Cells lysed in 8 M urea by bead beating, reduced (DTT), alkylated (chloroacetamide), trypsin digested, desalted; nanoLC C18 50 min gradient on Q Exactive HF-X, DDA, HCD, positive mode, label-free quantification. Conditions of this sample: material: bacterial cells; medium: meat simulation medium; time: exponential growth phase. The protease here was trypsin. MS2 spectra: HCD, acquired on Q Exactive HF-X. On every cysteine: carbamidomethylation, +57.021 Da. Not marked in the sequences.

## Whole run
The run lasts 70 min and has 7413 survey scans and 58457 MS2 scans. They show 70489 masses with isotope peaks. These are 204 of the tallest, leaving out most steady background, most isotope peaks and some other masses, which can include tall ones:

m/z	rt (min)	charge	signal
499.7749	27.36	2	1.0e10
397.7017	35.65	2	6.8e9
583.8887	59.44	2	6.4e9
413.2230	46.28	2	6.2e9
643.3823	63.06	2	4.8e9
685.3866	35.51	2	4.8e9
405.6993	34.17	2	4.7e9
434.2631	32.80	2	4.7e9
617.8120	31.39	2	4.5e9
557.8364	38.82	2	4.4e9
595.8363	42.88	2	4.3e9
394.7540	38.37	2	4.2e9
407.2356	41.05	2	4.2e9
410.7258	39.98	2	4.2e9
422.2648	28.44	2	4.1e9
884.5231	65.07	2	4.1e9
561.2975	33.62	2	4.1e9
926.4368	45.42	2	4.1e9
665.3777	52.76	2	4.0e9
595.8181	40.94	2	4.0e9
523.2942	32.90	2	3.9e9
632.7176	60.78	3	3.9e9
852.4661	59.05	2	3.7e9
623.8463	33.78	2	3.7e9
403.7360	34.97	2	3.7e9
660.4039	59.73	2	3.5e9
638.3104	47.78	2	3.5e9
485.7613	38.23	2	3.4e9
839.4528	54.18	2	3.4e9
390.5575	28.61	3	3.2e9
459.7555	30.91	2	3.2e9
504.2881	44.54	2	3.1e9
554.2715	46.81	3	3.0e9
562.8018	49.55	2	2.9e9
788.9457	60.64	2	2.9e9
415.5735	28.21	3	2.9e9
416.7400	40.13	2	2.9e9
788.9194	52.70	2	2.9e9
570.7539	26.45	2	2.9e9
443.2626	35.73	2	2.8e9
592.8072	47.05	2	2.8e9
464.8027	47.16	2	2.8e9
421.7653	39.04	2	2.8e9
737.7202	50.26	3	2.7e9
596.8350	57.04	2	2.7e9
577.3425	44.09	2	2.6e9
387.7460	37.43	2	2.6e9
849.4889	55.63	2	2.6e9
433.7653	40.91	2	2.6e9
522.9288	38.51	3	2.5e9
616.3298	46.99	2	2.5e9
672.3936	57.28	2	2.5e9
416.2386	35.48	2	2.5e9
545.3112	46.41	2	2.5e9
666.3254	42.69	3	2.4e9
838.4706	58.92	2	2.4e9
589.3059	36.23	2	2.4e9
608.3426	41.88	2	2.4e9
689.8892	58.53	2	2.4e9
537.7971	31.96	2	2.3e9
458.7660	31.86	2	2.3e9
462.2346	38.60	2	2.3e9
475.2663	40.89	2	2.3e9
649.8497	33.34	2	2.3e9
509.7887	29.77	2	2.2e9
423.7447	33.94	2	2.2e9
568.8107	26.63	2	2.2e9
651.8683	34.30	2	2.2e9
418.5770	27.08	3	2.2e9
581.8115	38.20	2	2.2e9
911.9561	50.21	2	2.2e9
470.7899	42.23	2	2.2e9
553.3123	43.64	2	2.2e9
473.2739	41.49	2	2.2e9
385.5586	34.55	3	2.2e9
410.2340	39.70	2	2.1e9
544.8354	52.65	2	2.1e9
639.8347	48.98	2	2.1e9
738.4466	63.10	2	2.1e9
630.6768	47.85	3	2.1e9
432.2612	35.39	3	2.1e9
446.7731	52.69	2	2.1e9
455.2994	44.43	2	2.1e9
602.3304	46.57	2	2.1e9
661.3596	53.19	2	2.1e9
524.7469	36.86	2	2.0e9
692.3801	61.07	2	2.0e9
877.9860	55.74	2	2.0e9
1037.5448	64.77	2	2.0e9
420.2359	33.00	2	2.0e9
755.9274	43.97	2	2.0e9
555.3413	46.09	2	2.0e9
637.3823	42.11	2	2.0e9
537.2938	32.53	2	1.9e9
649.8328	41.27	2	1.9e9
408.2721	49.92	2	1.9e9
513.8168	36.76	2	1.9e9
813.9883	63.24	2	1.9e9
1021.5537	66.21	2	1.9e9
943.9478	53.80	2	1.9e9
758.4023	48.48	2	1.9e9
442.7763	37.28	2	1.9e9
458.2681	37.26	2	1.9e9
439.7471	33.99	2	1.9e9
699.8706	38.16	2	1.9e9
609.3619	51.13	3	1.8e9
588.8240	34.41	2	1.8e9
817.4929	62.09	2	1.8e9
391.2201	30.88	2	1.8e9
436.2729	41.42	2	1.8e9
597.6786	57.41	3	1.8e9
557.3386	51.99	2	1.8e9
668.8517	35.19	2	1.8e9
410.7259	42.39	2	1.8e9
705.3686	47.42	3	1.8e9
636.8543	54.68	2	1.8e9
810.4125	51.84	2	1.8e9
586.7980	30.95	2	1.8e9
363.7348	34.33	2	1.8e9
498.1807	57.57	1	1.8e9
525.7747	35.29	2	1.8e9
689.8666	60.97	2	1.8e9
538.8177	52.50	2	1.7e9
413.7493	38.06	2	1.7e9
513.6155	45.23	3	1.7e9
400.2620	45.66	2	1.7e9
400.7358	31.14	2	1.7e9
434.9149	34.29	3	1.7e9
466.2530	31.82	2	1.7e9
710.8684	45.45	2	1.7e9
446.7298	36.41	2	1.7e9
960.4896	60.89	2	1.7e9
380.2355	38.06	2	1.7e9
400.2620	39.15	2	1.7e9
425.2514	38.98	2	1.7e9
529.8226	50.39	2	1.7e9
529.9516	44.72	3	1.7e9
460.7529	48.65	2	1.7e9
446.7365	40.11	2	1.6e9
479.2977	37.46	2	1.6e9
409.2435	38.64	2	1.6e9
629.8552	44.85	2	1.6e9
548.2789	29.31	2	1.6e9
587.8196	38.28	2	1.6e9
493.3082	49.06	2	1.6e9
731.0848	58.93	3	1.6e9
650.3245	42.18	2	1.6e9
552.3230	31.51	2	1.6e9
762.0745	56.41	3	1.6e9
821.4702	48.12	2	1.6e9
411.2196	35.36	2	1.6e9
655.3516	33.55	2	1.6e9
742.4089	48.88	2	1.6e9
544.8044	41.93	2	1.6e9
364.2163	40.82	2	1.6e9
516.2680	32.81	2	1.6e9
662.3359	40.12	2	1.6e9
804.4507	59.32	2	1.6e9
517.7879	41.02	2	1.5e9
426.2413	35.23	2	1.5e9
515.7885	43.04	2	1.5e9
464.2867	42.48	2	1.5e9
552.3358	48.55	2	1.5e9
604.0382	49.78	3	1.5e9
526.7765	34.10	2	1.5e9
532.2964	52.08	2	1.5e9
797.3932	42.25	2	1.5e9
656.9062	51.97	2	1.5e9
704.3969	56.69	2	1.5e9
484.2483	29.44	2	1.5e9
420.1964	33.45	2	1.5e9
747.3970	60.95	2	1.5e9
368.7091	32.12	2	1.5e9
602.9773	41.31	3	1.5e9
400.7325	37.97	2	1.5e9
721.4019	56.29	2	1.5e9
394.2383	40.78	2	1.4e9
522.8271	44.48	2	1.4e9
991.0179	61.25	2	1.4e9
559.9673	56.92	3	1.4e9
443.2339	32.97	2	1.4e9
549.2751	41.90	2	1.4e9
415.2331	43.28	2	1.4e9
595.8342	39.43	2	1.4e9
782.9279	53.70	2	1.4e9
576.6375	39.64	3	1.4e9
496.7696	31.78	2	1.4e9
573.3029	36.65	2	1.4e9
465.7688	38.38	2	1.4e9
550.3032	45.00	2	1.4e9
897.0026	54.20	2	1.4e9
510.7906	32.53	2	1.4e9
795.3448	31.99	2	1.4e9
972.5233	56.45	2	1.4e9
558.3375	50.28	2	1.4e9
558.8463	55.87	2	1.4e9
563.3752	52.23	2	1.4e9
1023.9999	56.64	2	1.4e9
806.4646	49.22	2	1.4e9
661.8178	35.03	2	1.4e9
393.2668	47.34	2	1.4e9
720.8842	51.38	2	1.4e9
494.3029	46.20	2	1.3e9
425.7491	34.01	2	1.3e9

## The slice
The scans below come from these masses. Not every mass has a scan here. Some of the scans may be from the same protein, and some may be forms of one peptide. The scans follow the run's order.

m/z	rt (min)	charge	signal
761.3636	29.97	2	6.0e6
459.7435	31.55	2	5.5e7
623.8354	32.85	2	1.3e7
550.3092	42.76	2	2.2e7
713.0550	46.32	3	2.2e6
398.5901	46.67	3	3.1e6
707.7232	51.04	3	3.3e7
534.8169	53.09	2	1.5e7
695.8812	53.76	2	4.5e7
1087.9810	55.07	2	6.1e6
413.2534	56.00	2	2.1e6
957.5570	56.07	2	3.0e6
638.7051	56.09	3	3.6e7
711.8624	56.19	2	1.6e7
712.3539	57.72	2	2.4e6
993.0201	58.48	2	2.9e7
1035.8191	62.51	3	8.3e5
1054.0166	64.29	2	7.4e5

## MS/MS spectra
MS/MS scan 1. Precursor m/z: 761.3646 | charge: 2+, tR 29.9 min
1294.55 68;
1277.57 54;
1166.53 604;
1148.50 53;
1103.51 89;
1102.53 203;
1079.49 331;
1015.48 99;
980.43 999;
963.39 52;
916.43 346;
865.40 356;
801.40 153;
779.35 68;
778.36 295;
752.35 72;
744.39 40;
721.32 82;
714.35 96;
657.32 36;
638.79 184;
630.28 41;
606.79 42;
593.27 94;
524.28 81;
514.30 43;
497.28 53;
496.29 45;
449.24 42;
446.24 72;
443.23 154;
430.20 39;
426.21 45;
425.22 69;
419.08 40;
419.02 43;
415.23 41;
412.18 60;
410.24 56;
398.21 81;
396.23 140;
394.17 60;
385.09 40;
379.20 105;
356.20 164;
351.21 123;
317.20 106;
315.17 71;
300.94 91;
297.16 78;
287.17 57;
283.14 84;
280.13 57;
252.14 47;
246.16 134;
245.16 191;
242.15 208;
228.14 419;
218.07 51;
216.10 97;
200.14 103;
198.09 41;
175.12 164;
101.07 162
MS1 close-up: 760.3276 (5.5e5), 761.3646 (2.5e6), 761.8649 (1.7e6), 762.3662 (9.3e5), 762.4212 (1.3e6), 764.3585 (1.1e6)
Match: GGIQSVDSGQM(ox)EAAR
Conf.: almost certain, 99%
Also possible: nothing close
From: Glutamine ABC transporter substrate-binding protein GlnH (BTBSAS_90038, A0A1D2L6T5)
Interpreted peaks:
Imm-Q	101.07
y1+	175.12
internal QS-H2O	198.09
a3+	200.14
internal QS	216.10
b3+	228.14
internal IQ	242.15
y2+	246.16
y3+	317.20
b4+	356.20
b5-H2O+	425.22
b5-NH3+	426.21
internal QSVD	430.20
b5+	443.23
y4+	446.24
b6-H2O+	524.28
y5+	593.27
y12-H2O++	638.79
b7+	657.32
prec-H2O++	752.35
y7+	778.36
b9+	801.40
y8+	865.40
y9-CH4SO+	916.43
y9-NH3+	963.39
y9+	980.43
y10+	1079.49
y11-CH4SO+	1102.53
y11-H2O+	1148.50
y11+	1166.53
y12-NH3+	1277.57

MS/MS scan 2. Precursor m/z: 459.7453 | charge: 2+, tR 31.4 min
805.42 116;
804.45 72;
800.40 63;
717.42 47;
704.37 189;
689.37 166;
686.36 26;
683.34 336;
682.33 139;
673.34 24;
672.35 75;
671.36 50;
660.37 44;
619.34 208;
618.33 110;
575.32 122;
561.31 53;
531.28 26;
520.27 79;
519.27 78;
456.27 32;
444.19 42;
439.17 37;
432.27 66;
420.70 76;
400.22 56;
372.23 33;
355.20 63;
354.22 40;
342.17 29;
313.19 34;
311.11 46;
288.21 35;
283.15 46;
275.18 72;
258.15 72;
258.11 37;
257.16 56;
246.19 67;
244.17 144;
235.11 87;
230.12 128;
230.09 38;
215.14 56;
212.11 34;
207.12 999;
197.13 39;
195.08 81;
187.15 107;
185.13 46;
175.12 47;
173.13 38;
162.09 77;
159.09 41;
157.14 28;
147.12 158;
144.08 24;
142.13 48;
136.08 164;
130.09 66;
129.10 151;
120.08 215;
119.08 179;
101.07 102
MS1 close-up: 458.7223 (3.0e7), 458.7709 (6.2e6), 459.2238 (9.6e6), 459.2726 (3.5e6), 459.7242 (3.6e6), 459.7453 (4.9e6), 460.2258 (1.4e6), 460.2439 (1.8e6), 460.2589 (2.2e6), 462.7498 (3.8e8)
Match: TQQEWVK
Conf.: almost certain, 99%
Also possible: nothing close
From: Cupin (BTBSAS_40007, A0A1D2K3K9)
Interpreted peaks:
Imm-Q	101.07
y1-H2O+	129.10
y1-NH3+	130.09
y1+	147.12
Imm-W	159.09
b2-H2O+	212.11
b2+	230.12
y2+	246.19
y6-H2O++	400.22
y3+	432.27
y4+	561.31
y5-H2O+	671.36
y5-NH3+	672.35
y5+	689.37
y6-NH3+	800.40

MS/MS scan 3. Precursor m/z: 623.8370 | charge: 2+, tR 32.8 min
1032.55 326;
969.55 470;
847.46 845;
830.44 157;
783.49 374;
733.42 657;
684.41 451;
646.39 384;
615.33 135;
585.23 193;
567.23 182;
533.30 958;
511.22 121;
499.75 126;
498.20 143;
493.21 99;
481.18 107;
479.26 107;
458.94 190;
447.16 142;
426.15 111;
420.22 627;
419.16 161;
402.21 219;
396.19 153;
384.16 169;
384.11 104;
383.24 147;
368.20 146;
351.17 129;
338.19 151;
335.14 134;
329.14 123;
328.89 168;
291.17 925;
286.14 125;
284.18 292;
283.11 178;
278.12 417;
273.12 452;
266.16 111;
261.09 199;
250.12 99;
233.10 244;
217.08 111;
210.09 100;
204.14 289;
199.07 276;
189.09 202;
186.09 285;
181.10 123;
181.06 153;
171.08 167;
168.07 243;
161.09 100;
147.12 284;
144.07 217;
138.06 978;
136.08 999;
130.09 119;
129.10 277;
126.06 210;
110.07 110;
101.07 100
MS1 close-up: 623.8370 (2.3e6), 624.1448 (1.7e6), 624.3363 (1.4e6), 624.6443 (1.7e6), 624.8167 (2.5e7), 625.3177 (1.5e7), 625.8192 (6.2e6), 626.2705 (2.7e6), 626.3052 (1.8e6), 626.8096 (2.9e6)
Match: YNGEVSTIVHK
Conf.: almost certain, 99%
Also possible: nothing close
From: Peptidyl-tRNA hydrolase (pth, A0A1D2L0H7)
Interpreted peaks:
Imm-H	110.07
y1-H2O+	129.10
y1-NH3+	130.09
Imm-Y	136.08
y1+	147.12
a2+	250.12
b2-NH3+	261.09
y2-H2O+	266.16
b2+	278.12
y2+	284.18
internal GEV	286.14
b3+	335.14
y3+	383.24
b4-NH3+	447.16
y10-H2O++	533.30
prec-NH3++	615.33
y6+	684.41
y7+	783.49
y9+	969.55
Looks chimeric with: ESGQNSILESGK (2+), giving y2+ 204.14, b2+ 217.08, y3+ 291.17, y4+ 420.22, y6+ 646.39, y7+ 733.42, y8+ 847.46, y10+ 1032.55

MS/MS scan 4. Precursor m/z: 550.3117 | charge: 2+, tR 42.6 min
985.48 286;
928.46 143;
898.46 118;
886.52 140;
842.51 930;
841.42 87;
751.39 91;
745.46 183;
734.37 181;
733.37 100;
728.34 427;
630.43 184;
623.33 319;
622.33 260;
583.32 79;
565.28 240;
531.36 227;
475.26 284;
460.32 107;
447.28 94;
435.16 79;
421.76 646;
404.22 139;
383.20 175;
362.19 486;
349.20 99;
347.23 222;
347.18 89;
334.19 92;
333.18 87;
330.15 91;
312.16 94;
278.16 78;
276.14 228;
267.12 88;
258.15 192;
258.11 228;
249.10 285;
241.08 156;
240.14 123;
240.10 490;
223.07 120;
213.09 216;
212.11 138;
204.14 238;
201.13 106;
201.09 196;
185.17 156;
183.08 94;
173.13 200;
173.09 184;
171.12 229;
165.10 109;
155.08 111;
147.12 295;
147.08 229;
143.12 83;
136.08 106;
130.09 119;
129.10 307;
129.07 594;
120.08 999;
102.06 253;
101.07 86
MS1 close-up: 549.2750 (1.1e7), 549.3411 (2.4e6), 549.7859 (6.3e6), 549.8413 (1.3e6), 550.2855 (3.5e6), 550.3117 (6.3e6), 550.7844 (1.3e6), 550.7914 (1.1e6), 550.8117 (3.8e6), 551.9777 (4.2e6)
Match: EQPDVAISIK
Conf.: almost certain, 99%
Also possible: nothing close
From: Peptidyl-tRNA hydrolase (pth, A0A1D2L0H7)
Interpreted peaks:
Imm-Q	101.07
a1+	102.06
y1-H2O+	129.10
y1-NH3+	130.09
y1+	147.12
b2-H2O+	240.10
b2-NH3+	241.08
b2+	258.11
internal PDV	312.16
y3+	347.23
internal PDVA	383.20
y8++	421.76
y4+	460.32
y5+	531.36
internal PDVAIS	583.32
y6+	630.43
y7+	745.46
y8+	842.51
Looks chimeric with: LGSLYSEAMK (2+), giving b2+ 171.12, b3+ 258.15, y2+ 278.16, y3+ 349.20, y6+ 728.34, y7+ 841.42, y8+ 928.46, y9+ 985.48

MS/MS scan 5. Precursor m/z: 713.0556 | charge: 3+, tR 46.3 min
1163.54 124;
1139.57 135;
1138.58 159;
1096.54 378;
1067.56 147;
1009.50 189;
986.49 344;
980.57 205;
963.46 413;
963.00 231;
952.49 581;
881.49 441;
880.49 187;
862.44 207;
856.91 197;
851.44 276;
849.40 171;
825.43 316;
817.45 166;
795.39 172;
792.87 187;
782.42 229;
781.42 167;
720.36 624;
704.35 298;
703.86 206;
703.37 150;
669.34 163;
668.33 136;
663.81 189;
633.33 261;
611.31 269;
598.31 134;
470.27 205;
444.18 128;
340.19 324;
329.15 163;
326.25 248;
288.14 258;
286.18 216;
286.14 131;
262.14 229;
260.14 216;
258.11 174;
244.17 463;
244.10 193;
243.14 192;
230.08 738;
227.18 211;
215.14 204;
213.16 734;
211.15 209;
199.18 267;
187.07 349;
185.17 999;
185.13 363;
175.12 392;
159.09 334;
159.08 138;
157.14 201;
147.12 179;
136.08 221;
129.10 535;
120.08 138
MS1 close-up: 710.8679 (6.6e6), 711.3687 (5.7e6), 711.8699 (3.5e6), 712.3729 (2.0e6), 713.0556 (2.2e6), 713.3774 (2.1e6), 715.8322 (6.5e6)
Match: VLLVKPLTYM(ox)NESGQCIR
Conf.: almost certain, 99%
Also possible: nothing close
From: Peptidyl-tRNA hydrolase (pth, A0A1D2L0H7)
Interpreted peaks:
Imm-Y	136.08
y1+	175.12
a2+	185.17
b2+	213.16
b3+	326.25
y5+	633.33
y6+	720.36
y13++	792.87
y7+	849.40
y14++	856.91
y16++	963.00
Looks chimeric with: GEADAVVLSAEYAK (2+), giving y1+ 147.12, b2+ 187.07, b3+ 258.11, b5+ 444.18, y6+ 668.33, y7+ 781.42, y8+ 880.49

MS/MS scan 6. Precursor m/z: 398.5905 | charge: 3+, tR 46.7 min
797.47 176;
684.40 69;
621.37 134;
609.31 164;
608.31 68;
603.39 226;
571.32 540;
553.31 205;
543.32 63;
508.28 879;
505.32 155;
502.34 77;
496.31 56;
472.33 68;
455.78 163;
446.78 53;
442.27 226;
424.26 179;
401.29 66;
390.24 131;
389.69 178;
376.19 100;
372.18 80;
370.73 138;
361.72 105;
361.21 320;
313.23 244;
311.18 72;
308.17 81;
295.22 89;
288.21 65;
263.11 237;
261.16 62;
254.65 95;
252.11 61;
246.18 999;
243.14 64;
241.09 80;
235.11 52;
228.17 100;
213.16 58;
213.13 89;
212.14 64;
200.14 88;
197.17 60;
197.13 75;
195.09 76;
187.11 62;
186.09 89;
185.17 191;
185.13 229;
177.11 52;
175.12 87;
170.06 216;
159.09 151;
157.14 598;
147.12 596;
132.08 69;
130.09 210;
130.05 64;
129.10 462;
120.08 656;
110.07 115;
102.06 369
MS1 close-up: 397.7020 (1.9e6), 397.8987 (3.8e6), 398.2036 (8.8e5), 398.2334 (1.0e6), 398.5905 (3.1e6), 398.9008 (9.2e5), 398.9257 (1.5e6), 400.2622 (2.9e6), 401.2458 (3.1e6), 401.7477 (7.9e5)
Match: AIVLGHTITIR
Conf.: almost certain, 99%
Also possible: nothing close
From: LD-carboxypeptidase (CNY62_07955, A0A1D2LEM5)
Interpreted peaks:
Imm-H	110.07
a2+	157.14
y1+	175.12
b2+	185.13
y2+	288.21
y6-H2O++	361.72
y6++	370.73
y7-H2O++	390.24
y8-H2O++	446.78
y8++	455.78
y9-H2O++	496.31
y4+	502.34
y9++	505.32
y5+	603.39
y7+	797.47
Looks chimeric with: KAIEEIFDVK (3+), giving y1+ 147.12, b2+ 200.14, y2+ 246.18, b3+ 313.23, y3+ 361.21, b4+ 442.27, y4+ 508.28, b5+ 571.32, y5+ 621.37, b6+ 684.40

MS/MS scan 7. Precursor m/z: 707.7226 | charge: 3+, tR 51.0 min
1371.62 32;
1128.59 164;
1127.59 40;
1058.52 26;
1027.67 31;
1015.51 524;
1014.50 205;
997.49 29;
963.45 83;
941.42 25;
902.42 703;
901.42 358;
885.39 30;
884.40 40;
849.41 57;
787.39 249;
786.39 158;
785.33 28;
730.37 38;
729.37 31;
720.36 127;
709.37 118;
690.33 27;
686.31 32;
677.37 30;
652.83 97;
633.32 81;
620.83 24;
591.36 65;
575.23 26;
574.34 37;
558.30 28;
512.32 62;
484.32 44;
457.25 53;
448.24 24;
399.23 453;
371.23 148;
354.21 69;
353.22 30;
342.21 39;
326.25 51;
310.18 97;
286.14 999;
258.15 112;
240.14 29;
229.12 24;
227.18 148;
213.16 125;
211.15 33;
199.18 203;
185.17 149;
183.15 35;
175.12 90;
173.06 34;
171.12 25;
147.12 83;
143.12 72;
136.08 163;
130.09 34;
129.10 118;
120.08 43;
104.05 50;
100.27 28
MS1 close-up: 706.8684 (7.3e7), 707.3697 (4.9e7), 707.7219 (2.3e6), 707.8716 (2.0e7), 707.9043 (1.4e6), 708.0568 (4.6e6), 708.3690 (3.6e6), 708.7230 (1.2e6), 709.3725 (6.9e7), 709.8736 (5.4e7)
Relative to scan 5, this peptide measures about 16.00 Da lighter. Shared peaks include scan 5's b2+, b3+, y1+, y5+, y6+ and y7+.
Match: VLLVKPLTYMNESGQCIR
Conf.: highly likely, 90%
Also possible: nothing close
From: Peptidyl-tRNA hydrolase (pth, A0A1D2L0H7)
Interpreted peaks:
Imm-M	104.05
Imm-Y	136.08
y1+	175.12
a2+	185.17
b2+	213.16
b3+	326.25
y3+	448.24
y5+	633.32
y6+	720.36
y7+	849.41
y8+	963.45
b9+	1027.67
Looks chimeric with: GDILIDGGNTFYK (2+), giving y1+ 147.12, b2+ 173.06, b3+ 286.14, y2+ 310.18, b4+ 399.23, y3+ 457.25, b5+ 512.32, y4+ 558.30, y6+ 729.37, y7+ 786.39, y8+ 901.42, y9+ 1014.50, y10+ 1127.59

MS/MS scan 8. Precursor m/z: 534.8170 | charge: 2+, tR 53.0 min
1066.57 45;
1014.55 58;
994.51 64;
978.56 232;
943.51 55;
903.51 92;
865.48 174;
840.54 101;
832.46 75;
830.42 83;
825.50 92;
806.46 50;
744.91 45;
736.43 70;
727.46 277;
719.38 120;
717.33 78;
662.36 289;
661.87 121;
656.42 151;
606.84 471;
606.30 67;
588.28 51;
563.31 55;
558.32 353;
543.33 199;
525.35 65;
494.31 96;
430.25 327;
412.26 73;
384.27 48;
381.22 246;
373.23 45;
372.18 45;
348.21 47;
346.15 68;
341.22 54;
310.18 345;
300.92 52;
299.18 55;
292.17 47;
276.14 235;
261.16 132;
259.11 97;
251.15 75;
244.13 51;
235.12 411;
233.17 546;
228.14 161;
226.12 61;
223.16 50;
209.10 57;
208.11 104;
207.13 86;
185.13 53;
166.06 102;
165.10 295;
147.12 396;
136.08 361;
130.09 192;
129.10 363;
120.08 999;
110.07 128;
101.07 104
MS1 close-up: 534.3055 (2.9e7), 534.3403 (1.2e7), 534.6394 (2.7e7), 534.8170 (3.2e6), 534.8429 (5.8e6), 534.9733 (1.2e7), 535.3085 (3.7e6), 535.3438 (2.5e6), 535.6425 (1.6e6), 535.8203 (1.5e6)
Match: DKTFFGLIK
Conf.: more likely than not, 80%
Also possible: nothing close
From: Glutamine ABC transporter substrate-binding protein GlnH (BTBSAS_90038, A0A1D2L6T5), if the peptide is right
Interpreted peaks:
Imm-F	120.08
y1-NH3+	130.09
y1+	147.12
b2-H2O+	226.12
b2+	244.13
y7+	825.50

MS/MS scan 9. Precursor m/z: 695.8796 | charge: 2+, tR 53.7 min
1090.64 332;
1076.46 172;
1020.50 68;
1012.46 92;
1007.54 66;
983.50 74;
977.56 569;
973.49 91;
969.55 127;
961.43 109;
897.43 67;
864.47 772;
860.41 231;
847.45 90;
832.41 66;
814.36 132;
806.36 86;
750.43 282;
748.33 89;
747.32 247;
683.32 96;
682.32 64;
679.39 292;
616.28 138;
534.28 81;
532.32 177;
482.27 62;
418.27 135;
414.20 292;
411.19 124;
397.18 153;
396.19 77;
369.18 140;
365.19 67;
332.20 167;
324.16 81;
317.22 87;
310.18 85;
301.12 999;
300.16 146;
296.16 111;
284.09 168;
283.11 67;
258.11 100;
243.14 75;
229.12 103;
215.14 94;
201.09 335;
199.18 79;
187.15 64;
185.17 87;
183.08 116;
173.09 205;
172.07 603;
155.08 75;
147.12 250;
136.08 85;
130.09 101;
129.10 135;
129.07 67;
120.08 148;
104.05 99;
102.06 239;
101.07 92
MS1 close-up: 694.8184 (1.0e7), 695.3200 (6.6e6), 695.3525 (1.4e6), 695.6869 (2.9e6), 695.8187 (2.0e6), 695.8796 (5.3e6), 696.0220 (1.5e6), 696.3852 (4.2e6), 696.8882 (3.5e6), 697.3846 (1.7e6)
Match: NGELLNAFNTGLK
Conf.: almost certain, 99%
Also possible: nothing close
From: Glutamine ABC transporter substrate-binding protein GlnH (BTBSAS_90038, A0A1D2L6T5)
Interpreted peaks:
Imm-E	102.06
Imm-F	120.08
y1-H2O+	129.10
y1-NH3+	130.09
y1+	147.12
b2+	172.07
internal EL-CO	215.14
internal EL	243.14
b3-H2O+	283.11
b3-NH3+	284.09
internal GEL	300.16
b3+	301.12
y3+	317.22
b4-H2O+	396.19
b4-NH3+	397.18
b4+	414.20
y4+	418.27
y5+	532.32
y6+	679.39
y8-NH3+	847.45
y8+	864.47
b9+	973.49
y9+	977.56
y10+	1090.64
Looks chimeric with: DRDTQMLLQQETMALYK (3+), giving y2+ 310.18, b5+ 616.28, b6+ 747.32, b7+ 860.41, y8+ 983.50

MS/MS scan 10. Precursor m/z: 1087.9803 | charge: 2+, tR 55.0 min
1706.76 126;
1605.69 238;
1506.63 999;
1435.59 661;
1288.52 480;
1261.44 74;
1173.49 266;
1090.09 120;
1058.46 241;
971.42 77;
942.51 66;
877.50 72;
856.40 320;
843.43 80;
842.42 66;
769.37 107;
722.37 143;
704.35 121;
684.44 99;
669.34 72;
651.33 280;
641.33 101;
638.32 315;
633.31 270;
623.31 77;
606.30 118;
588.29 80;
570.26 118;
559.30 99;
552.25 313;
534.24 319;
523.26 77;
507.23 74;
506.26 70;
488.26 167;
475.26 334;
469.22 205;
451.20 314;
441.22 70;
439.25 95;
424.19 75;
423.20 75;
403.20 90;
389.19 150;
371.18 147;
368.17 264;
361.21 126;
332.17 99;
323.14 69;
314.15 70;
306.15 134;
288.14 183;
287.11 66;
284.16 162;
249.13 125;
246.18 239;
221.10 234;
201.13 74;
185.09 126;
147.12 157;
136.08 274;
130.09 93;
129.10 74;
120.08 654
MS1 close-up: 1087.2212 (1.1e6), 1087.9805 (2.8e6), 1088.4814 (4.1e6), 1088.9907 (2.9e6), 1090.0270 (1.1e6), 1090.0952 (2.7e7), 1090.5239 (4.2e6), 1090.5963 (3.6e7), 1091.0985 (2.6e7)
Match: YGFTTVAFDDSDSMYNDVK
Conf.: almost certain, 99%
Also possible: nothing close
From: Glutamine ABC transporter substrate-binding protein GlnH (BTBSAS_90038, A0A1D2L6T5)
Interpreted peaks:
Imm-F	120.08
y1-H2O+	129.10
y1-NH3+	130.09
Imm-Y	136.08
y1+	147.12
internal TV	201.13
b2+	221.10
y2+	246.18
internal FT	249.13
internal GFT-H2O	288.14
internal GFT	306.15
y3+	361.21
b3+	368.17
a4+	441.22
b4-H2O+	451.20
b4+	469.22
y4+	475.26
b5-H2O+	552.25
b5+	570.26
y5+	638.32
a6+	641.33
b6-H2O+	651.33
b6+	669.34
b7-H2O+	722.37
y6+	769.37
y7+	856.40
y8+	971.42
y9+	1058.46
y10+	1173.49
y11+	1288.52
y12+	1435.59
y13+	1506.63
y14+	1605.69
y15+	1706.76

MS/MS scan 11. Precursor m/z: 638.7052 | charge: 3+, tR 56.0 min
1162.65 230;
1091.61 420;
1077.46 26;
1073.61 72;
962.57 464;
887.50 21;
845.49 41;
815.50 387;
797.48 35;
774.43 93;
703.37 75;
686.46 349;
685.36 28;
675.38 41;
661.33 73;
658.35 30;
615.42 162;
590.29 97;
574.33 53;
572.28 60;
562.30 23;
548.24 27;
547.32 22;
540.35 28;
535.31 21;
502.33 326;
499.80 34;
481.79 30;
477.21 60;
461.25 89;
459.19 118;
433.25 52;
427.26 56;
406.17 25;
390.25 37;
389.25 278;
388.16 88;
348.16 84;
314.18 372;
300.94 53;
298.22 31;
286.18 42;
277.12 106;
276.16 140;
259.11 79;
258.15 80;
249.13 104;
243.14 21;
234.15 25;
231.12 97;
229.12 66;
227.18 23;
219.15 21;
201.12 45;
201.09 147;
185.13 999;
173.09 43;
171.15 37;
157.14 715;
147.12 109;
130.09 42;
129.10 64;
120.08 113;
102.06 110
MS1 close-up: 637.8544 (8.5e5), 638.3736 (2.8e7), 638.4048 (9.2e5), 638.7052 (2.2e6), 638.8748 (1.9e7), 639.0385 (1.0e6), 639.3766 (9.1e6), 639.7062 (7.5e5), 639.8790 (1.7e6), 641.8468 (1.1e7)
Match: VEIKPLGFNAAVQALESK
Conf.: highly likely, 90%
Also possible: nothing close
From: Glutamine ABC transporter substrate-binding protein GlnH (BTBSAS_90038, A0A1D2L6T5)
Interpreted peaks:
Imm-E	102.06
Imm-F	120.08
y1-H2O+	129.10
y1-NH3+	130.09
y1+	147.12
y3-H2O++	173.09
a2+	201.12
b2+	229.12
y2+	234.15
b9++	499.80
b10++	535.31
y5+	547.32
y6-NH3+	658.35
y6+	675.38
y8+	845.49
Looks chimeric with: LAEFEAIIIEK (2+), giving b2+ 185.13, y2+ 276.16, b3+ 314.18, y3+ 389.25, b4+ 461.25, y4+ 502.33, b5+ 590.29, y5+ 615.42, b6+ 661.33, y6+ 686.46, y7+ 815.50, b8+ 887.50, y8+ 962.57, y9+ 1091.61, y10+ 1162.65

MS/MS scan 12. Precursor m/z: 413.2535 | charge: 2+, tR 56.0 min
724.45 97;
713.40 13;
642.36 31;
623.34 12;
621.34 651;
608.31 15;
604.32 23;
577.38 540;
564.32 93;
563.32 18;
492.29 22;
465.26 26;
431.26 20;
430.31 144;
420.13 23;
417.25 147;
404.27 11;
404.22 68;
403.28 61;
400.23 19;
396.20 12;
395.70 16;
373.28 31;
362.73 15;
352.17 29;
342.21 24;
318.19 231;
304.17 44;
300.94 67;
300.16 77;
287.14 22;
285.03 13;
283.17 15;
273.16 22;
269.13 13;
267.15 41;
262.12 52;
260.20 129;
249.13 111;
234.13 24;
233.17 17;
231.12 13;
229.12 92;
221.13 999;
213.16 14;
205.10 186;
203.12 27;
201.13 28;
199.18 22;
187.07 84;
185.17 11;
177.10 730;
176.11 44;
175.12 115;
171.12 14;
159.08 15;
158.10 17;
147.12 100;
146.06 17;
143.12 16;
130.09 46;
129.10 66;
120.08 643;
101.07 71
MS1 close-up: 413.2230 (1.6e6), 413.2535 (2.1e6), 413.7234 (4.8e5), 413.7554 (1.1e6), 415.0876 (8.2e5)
Match: TFFGLIK
Conf.: almost certain, 99%
Also possible: nothing close
From: Glutamine ABC transporter substrate-binding protein GlnH (BTBSAS_90038, A0A1D2L6T5)
Interpreted peaks:
Imm-F	120.08
y1-H2O+	129.10
y1-NH3+	130.09
internal GL-CO	143.12
y1+	147.12
internal GL	171.12
internal FG-CO	177.10
internal FG	205.10
a2+	221.13
b2-H2O+	231.12
b2+	249.13
y2+	260.20
internal FGL	318.19
internal FFG	352.17
y6++	362.73
y3+	373.28
b3+	396.20
y4+	430.31
internal FFGL	465.26
y5+	577.38
y6+	724.45

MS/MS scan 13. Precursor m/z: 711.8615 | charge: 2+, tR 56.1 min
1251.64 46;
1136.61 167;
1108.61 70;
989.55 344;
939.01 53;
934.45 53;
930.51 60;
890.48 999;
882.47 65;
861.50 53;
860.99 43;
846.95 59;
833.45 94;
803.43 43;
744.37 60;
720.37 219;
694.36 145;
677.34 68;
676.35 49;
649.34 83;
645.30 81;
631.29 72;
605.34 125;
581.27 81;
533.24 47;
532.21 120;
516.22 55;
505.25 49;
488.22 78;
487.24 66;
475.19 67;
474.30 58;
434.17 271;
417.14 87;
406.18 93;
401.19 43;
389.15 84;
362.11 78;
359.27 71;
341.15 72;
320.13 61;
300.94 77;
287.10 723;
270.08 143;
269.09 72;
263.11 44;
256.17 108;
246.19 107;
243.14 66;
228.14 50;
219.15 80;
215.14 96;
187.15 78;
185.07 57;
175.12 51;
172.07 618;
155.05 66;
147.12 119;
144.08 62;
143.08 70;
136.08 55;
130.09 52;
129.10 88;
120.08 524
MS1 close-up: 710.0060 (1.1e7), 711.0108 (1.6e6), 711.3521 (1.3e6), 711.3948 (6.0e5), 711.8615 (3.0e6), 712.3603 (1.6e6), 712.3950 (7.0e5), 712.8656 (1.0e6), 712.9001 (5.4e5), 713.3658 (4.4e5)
Match: NGDFVGIDMDIVK
Conf.: almost certain, 99%
Also possible: nothing close
From: Glutamine ABC transporter substrate-binding protein GlnH (BTBSAS_90038, A0A1D2L6T5)
Interpreted peaks:
Imm-F	120.08
y1-H2O+	129.10
y1-NH3+	130.09
a2+	144.08
y1+	147.12
b2-NH3+	155.05
b2+	172.07
y2+	246.19
internal DF	263.11
b3-H2O+	269.09
b3-NH3+	270.08
b3+	287.10
internal GDF	320.13
y3+	359.27
internal DMD	362.11
a4+	406.18
b4-NH3+	417.14
b4+	434.17
y4+	474.30
internal IDMD	475.19
a5+	505.25
b5-NH3+	516.22
b5+	533.24
y5+	605.34
y6+	720.37
y7+	833.45
y8+	890.48
y9+	989.55
y10+	1136.61
y11+	1251.64

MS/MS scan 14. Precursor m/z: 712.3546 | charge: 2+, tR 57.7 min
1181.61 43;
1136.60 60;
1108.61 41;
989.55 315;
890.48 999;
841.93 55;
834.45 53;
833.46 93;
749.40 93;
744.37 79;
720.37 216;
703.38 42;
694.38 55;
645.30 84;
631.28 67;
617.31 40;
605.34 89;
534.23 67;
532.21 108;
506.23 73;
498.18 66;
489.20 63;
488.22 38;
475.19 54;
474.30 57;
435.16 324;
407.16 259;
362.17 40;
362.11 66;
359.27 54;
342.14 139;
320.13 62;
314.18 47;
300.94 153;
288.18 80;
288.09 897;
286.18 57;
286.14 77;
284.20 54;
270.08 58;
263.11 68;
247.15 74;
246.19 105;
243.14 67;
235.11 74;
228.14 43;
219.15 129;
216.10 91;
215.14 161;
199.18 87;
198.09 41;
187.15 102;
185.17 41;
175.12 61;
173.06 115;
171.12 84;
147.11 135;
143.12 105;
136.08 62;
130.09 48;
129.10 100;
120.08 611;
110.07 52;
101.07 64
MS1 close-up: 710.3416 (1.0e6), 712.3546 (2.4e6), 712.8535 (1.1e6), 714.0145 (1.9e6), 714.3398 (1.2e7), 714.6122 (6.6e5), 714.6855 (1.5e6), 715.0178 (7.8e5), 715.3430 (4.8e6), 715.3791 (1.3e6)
Relative to scan 13, the neutral mass is about 0.99 Da heavier. Shared peaks include that scan's y2+, y3+, y4+, y5+, y6+, y7+, y8+ and y9+. Moved by the same mass: scan 13's b2+ to 173.06, b3+ to 288.09, b4+ to 435.16, b5+ to 534.23.
Match: N(deam)GDFVGIDMDIVK
Conf.: almost certain, 98%
Also possible: nothing close
From: Glutamine ABC transporter substrate-binding protein GlnH (BTBSAS_90038, A0A1D2L6T5)
Interpreted peaks:
Imm-F	120.08
y1-H2O+	129.10
y1-NH3+	130.09
internal GI-CO	143.12
y1+	147.11
internal GI	171.12
b2+	173.06
internal FV-CO	219.15
internal DF-CO	235.11
y2+	246.19
internal FV	247.15
internal DF	263.11
b3-H2O+	270.08
internal GID	286.14
b3+	288.09
internal GDF	320.13
y3+	359.27
internal DMD	362.11
a4+	407.16
b4+	435.16
y4+	474.30
internal IDMD	475.19
a5+	506.23
b5+	534.23
y5+	605.34
y6+	720.37
y7+	833.46
y8+	890.48
y9+	989.55

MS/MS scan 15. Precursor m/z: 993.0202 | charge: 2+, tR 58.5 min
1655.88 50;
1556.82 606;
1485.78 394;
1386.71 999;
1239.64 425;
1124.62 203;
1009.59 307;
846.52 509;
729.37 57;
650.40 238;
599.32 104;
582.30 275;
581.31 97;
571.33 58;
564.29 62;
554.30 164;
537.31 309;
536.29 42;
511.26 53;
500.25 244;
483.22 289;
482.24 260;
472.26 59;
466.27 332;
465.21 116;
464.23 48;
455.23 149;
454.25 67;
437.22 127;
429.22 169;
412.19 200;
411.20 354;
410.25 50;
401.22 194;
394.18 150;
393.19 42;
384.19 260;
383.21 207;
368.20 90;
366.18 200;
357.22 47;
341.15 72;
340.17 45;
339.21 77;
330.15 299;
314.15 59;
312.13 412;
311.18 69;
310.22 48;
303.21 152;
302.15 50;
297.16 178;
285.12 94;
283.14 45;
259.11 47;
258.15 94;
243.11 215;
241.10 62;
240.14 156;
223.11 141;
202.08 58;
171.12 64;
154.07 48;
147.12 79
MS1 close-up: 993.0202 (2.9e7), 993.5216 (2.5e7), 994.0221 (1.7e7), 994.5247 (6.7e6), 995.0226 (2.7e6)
Match: AGNSVAVFDDYPVLAYGVK
Conf.: almost certain, 99%
Also possible: nothing close
From: Glutamine ABC transporter substrate-binding protein GlnH (BTBSAS_90038, A0A1D2L6T5)
Interpreted peaks:
y1+	147.12
internal VA	171.12
internal NS	202.08
internal SVA-H2O	240.14
internal GNS-H2O	241.10
b3+	243.11
internal SVA	258.15
internal GNS	259.11
a4+	302.15
y3+	303.21
internal PVL	310.22
b4-H2O+	312.13
b4+	330.15
internal SVAV	357.22
a5+	401.22
b5-H2O+	411.20
b5-NH3+	412.19
b5+	429.22
y4+	466.27
a6+	472.26
b6-H2O+	482.24
b6-NH3+	483.22
b6+	500.25
y5+	537.31
y10-NH3++	554.30
a7+	571.33
b7-H2O+	581.31
b7-NH3+	582.30
b7+	599.32
y6+	650.40
b8-NH3+	729.37
y8+	846.52
y9+	1009.59
y10+	1124.62
y11+	1239.64
y12+	1386.71
y13+	1485.78
y14+	1556.82

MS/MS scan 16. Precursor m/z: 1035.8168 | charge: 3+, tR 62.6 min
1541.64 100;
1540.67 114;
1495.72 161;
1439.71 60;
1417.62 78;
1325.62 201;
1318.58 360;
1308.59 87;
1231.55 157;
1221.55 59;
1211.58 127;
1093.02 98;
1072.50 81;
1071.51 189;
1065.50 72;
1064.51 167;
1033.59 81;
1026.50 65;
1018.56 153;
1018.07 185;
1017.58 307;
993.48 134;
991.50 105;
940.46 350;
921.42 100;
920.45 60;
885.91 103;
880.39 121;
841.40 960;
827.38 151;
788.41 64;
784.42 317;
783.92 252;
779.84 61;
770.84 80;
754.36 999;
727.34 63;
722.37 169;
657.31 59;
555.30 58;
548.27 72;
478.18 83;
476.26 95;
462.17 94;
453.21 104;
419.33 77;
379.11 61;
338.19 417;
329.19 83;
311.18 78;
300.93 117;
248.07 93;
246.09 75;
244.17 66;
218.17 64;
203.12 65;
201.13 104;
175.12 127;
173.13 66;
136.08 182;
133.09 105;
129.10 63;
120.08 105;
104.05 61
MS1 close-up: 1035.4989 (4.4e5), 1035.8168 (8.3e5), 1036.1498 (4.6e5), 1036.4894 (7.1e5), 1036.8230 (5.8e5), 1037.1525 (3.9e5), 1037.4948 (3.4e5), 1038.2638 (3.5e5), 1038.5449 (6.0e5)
Match: AGSIFGSSVNADDSYSLVSCM(ox)VSPGFDYR with an M+1 precursor
Conf.: highly likely, 90%
Also possible: nothing close
From: Cupin (BTBSAS_40007, A0A1D2K3K9)
Interpreted peaks:
Imm-M	104.05
Imm-F	120.08
Imm-Y	136.08
internal SI-CO	173.13
y1+	175.12
internal SI	201.13
internal SC	248.07
b4-H2O+	311.18
b4+	329.19
y2+	338.19
y3+	453.21
b5+	476.26
y5+	657.31
y6+	754.36
b9-H2O+	788.41
y7+	841.40
b10+	920.45
y8+	940.46
b11+	991.50
b13+	1221.55
b14+	1308.59
b16-H2O+	1540.67
b16-NH3+	1541.64

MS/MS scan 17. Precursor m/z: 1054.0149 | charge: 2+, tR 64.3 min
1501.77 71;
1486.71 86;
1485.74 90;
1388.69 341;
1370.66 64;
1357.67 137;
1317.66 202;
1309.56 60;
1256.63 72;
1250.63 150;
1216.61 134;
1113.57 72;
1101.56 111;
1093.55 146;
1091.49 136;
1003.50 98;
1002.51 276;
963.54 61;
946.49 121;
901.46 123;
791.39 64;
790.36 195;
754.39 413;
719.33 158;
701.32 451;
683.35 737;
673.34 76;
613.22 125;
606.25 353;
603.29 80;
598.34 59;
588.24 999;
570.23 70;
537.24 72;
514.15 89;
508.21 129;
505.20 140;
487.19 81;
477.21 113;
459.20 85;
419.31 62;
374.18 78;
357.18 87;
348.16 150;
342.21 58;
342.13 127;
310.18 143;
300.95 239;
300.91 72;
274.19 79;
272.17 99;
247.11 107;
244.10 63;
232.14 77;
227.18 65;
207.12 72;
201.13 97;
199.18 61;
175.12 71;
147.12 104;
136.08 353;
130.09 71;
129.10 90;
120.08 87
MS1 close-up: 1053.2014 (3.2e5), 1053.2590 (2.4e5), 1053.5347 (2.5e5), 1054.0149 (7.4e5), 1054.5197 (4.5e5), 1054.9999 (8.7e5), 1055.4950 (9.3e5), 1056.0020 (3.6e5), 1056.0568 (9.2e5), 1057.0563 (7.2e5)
Match: (pyro)-QETYTIATDVTFAPFEYK
Conf.: almost certain, 99%
Also possible: nothing close
From: Glutamine ABC transporter substrate-binding protein GlnH (BTBSAS_90038, A0A1D2L6T5)
Interpreted peaks:
Imm-F	120.08
y1-H2O+	129.10
y1-NH3+	130.09
Imm-Y	136.08
y1+	147.12
internal VT	201.13
y2+	310.18
b3+	342.13
internal PFE	374.18
a4+	477.21
b4-H2O+	487.19
b4+	505.20
internal PFEY	537.24
b5-H2O+	588.24
b5+	606.25
y5+	683.35
b6-H2O+	701.32
y6+	754.39
y7+	901.46
y8+	1002.51
y10+	1216.61
y11+	1317.66
y12+	1388.69
y13+	1501.77

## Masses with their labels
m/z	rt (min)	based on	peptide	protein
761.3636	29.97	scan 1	GGIQSVDSGQM(ox)EAAR	Glutamine ABC transporter substrate-binding protein GlnH (A0A1D2L6T5)
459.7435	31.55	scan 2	TQQEWVK	Cupin (A0A1D2K3K9)
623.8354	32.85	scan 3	YNGEVSTIVHK	pth
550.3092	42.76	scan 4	EQPDVAISIK	pth
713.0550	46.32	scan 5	VLLVKPLTYM(ox)NESGQCIR	pth
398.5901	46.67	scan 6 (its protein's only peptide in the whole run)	AIVLGHTITIR	LD-carboxypeptidase (A0A1D2LEM5) (rests on one peptide)
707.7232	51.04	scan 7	VLLVKPLTYMNESGQCIR	pth
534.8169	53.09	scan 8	DKTFFGLIK (uncertain)	Glutamine ABC transporter substrate-binding protein GlnH (A0A1D2L6T5), if the peptide is right
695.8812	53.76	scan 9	NGELLNAFNTGLK	Glutamine ABC transporter substrate-binding protein GlnH (A0A1D2L6T5)
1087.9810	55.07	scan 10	YGFTTVAFDDSDSMYNDVK	Glutamine ABC transporter substrate-binding protein GlnH (A0A1D2L6T5)
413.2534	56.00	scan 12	TFFGLIK	Glutamine ABC transporter substrate-binding protein GlnH (A0A1D2L6T5)
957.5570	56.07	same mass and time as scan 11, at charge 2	VEIKPLGFNAAVQALESK	Glutamine ABC transporter substrate-binding protein GlnH (A0A1D2L6T5)
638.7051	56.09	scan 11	VEIKPLGFNAAVQALESK	Glutamine ABC transporter substrate-binding protein GlnH (A0A1D2L6T5)
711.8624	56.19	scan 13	NGDFVGIDMDIVK	Glutamine ABC transporter substrate-binding protein GlnH (A0A1D2L6T5)
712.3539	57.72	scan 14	N(deam)GDFVGIDMDIVK	Glutamine ABC transporter substrate-binding protein GlnH (A0A1D2L6T5)
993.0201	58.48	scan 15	AGNSVAVFDDYPVLAYGVK	Glutamine ABC transporter substrate-binding protein GlnH (A0A1D2L6T5)
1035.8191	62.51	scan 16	AGSIFGSSVNADDSYSLVSCM(ox)VSPGFDYR with an M+1 precursor	Cupin (A0A1D2K3K9)
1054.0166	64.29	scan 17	(pyro)-QETYTIATDVTFAPFEYK	Glutamine ABC transporter substrate-binding protein GlnH (A0A1D2L6T5)

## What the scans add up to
- Scans 1, 9, 10, 11, 12, 13, 14, 15 and 17: 8 peptides of Glutamine ABC transporter substrate-binding protein GlnH (BTBSAS_90038, A0A1D2L6T5). These scans cover residues 32-49, 73-90, 287-299, 397-434, 460-472, 501-507 and 608-622 of its 720 residues. Scan 8 may belong here too.
- Scans 2 and 16: 2 peptides of Cupin (BTBSAS_40007, A0A1D2K3K9). These scans cover residues 3-9 and 106-134 of its 165 residues.
- Scans 3, 4, 5 and 7: 3 peptides of Peptidyl-tRNA hydrolase (pth, A0A1D2L0H7). These scans cover residues 42-52, 56-73 and 153-162 of its 188 residues.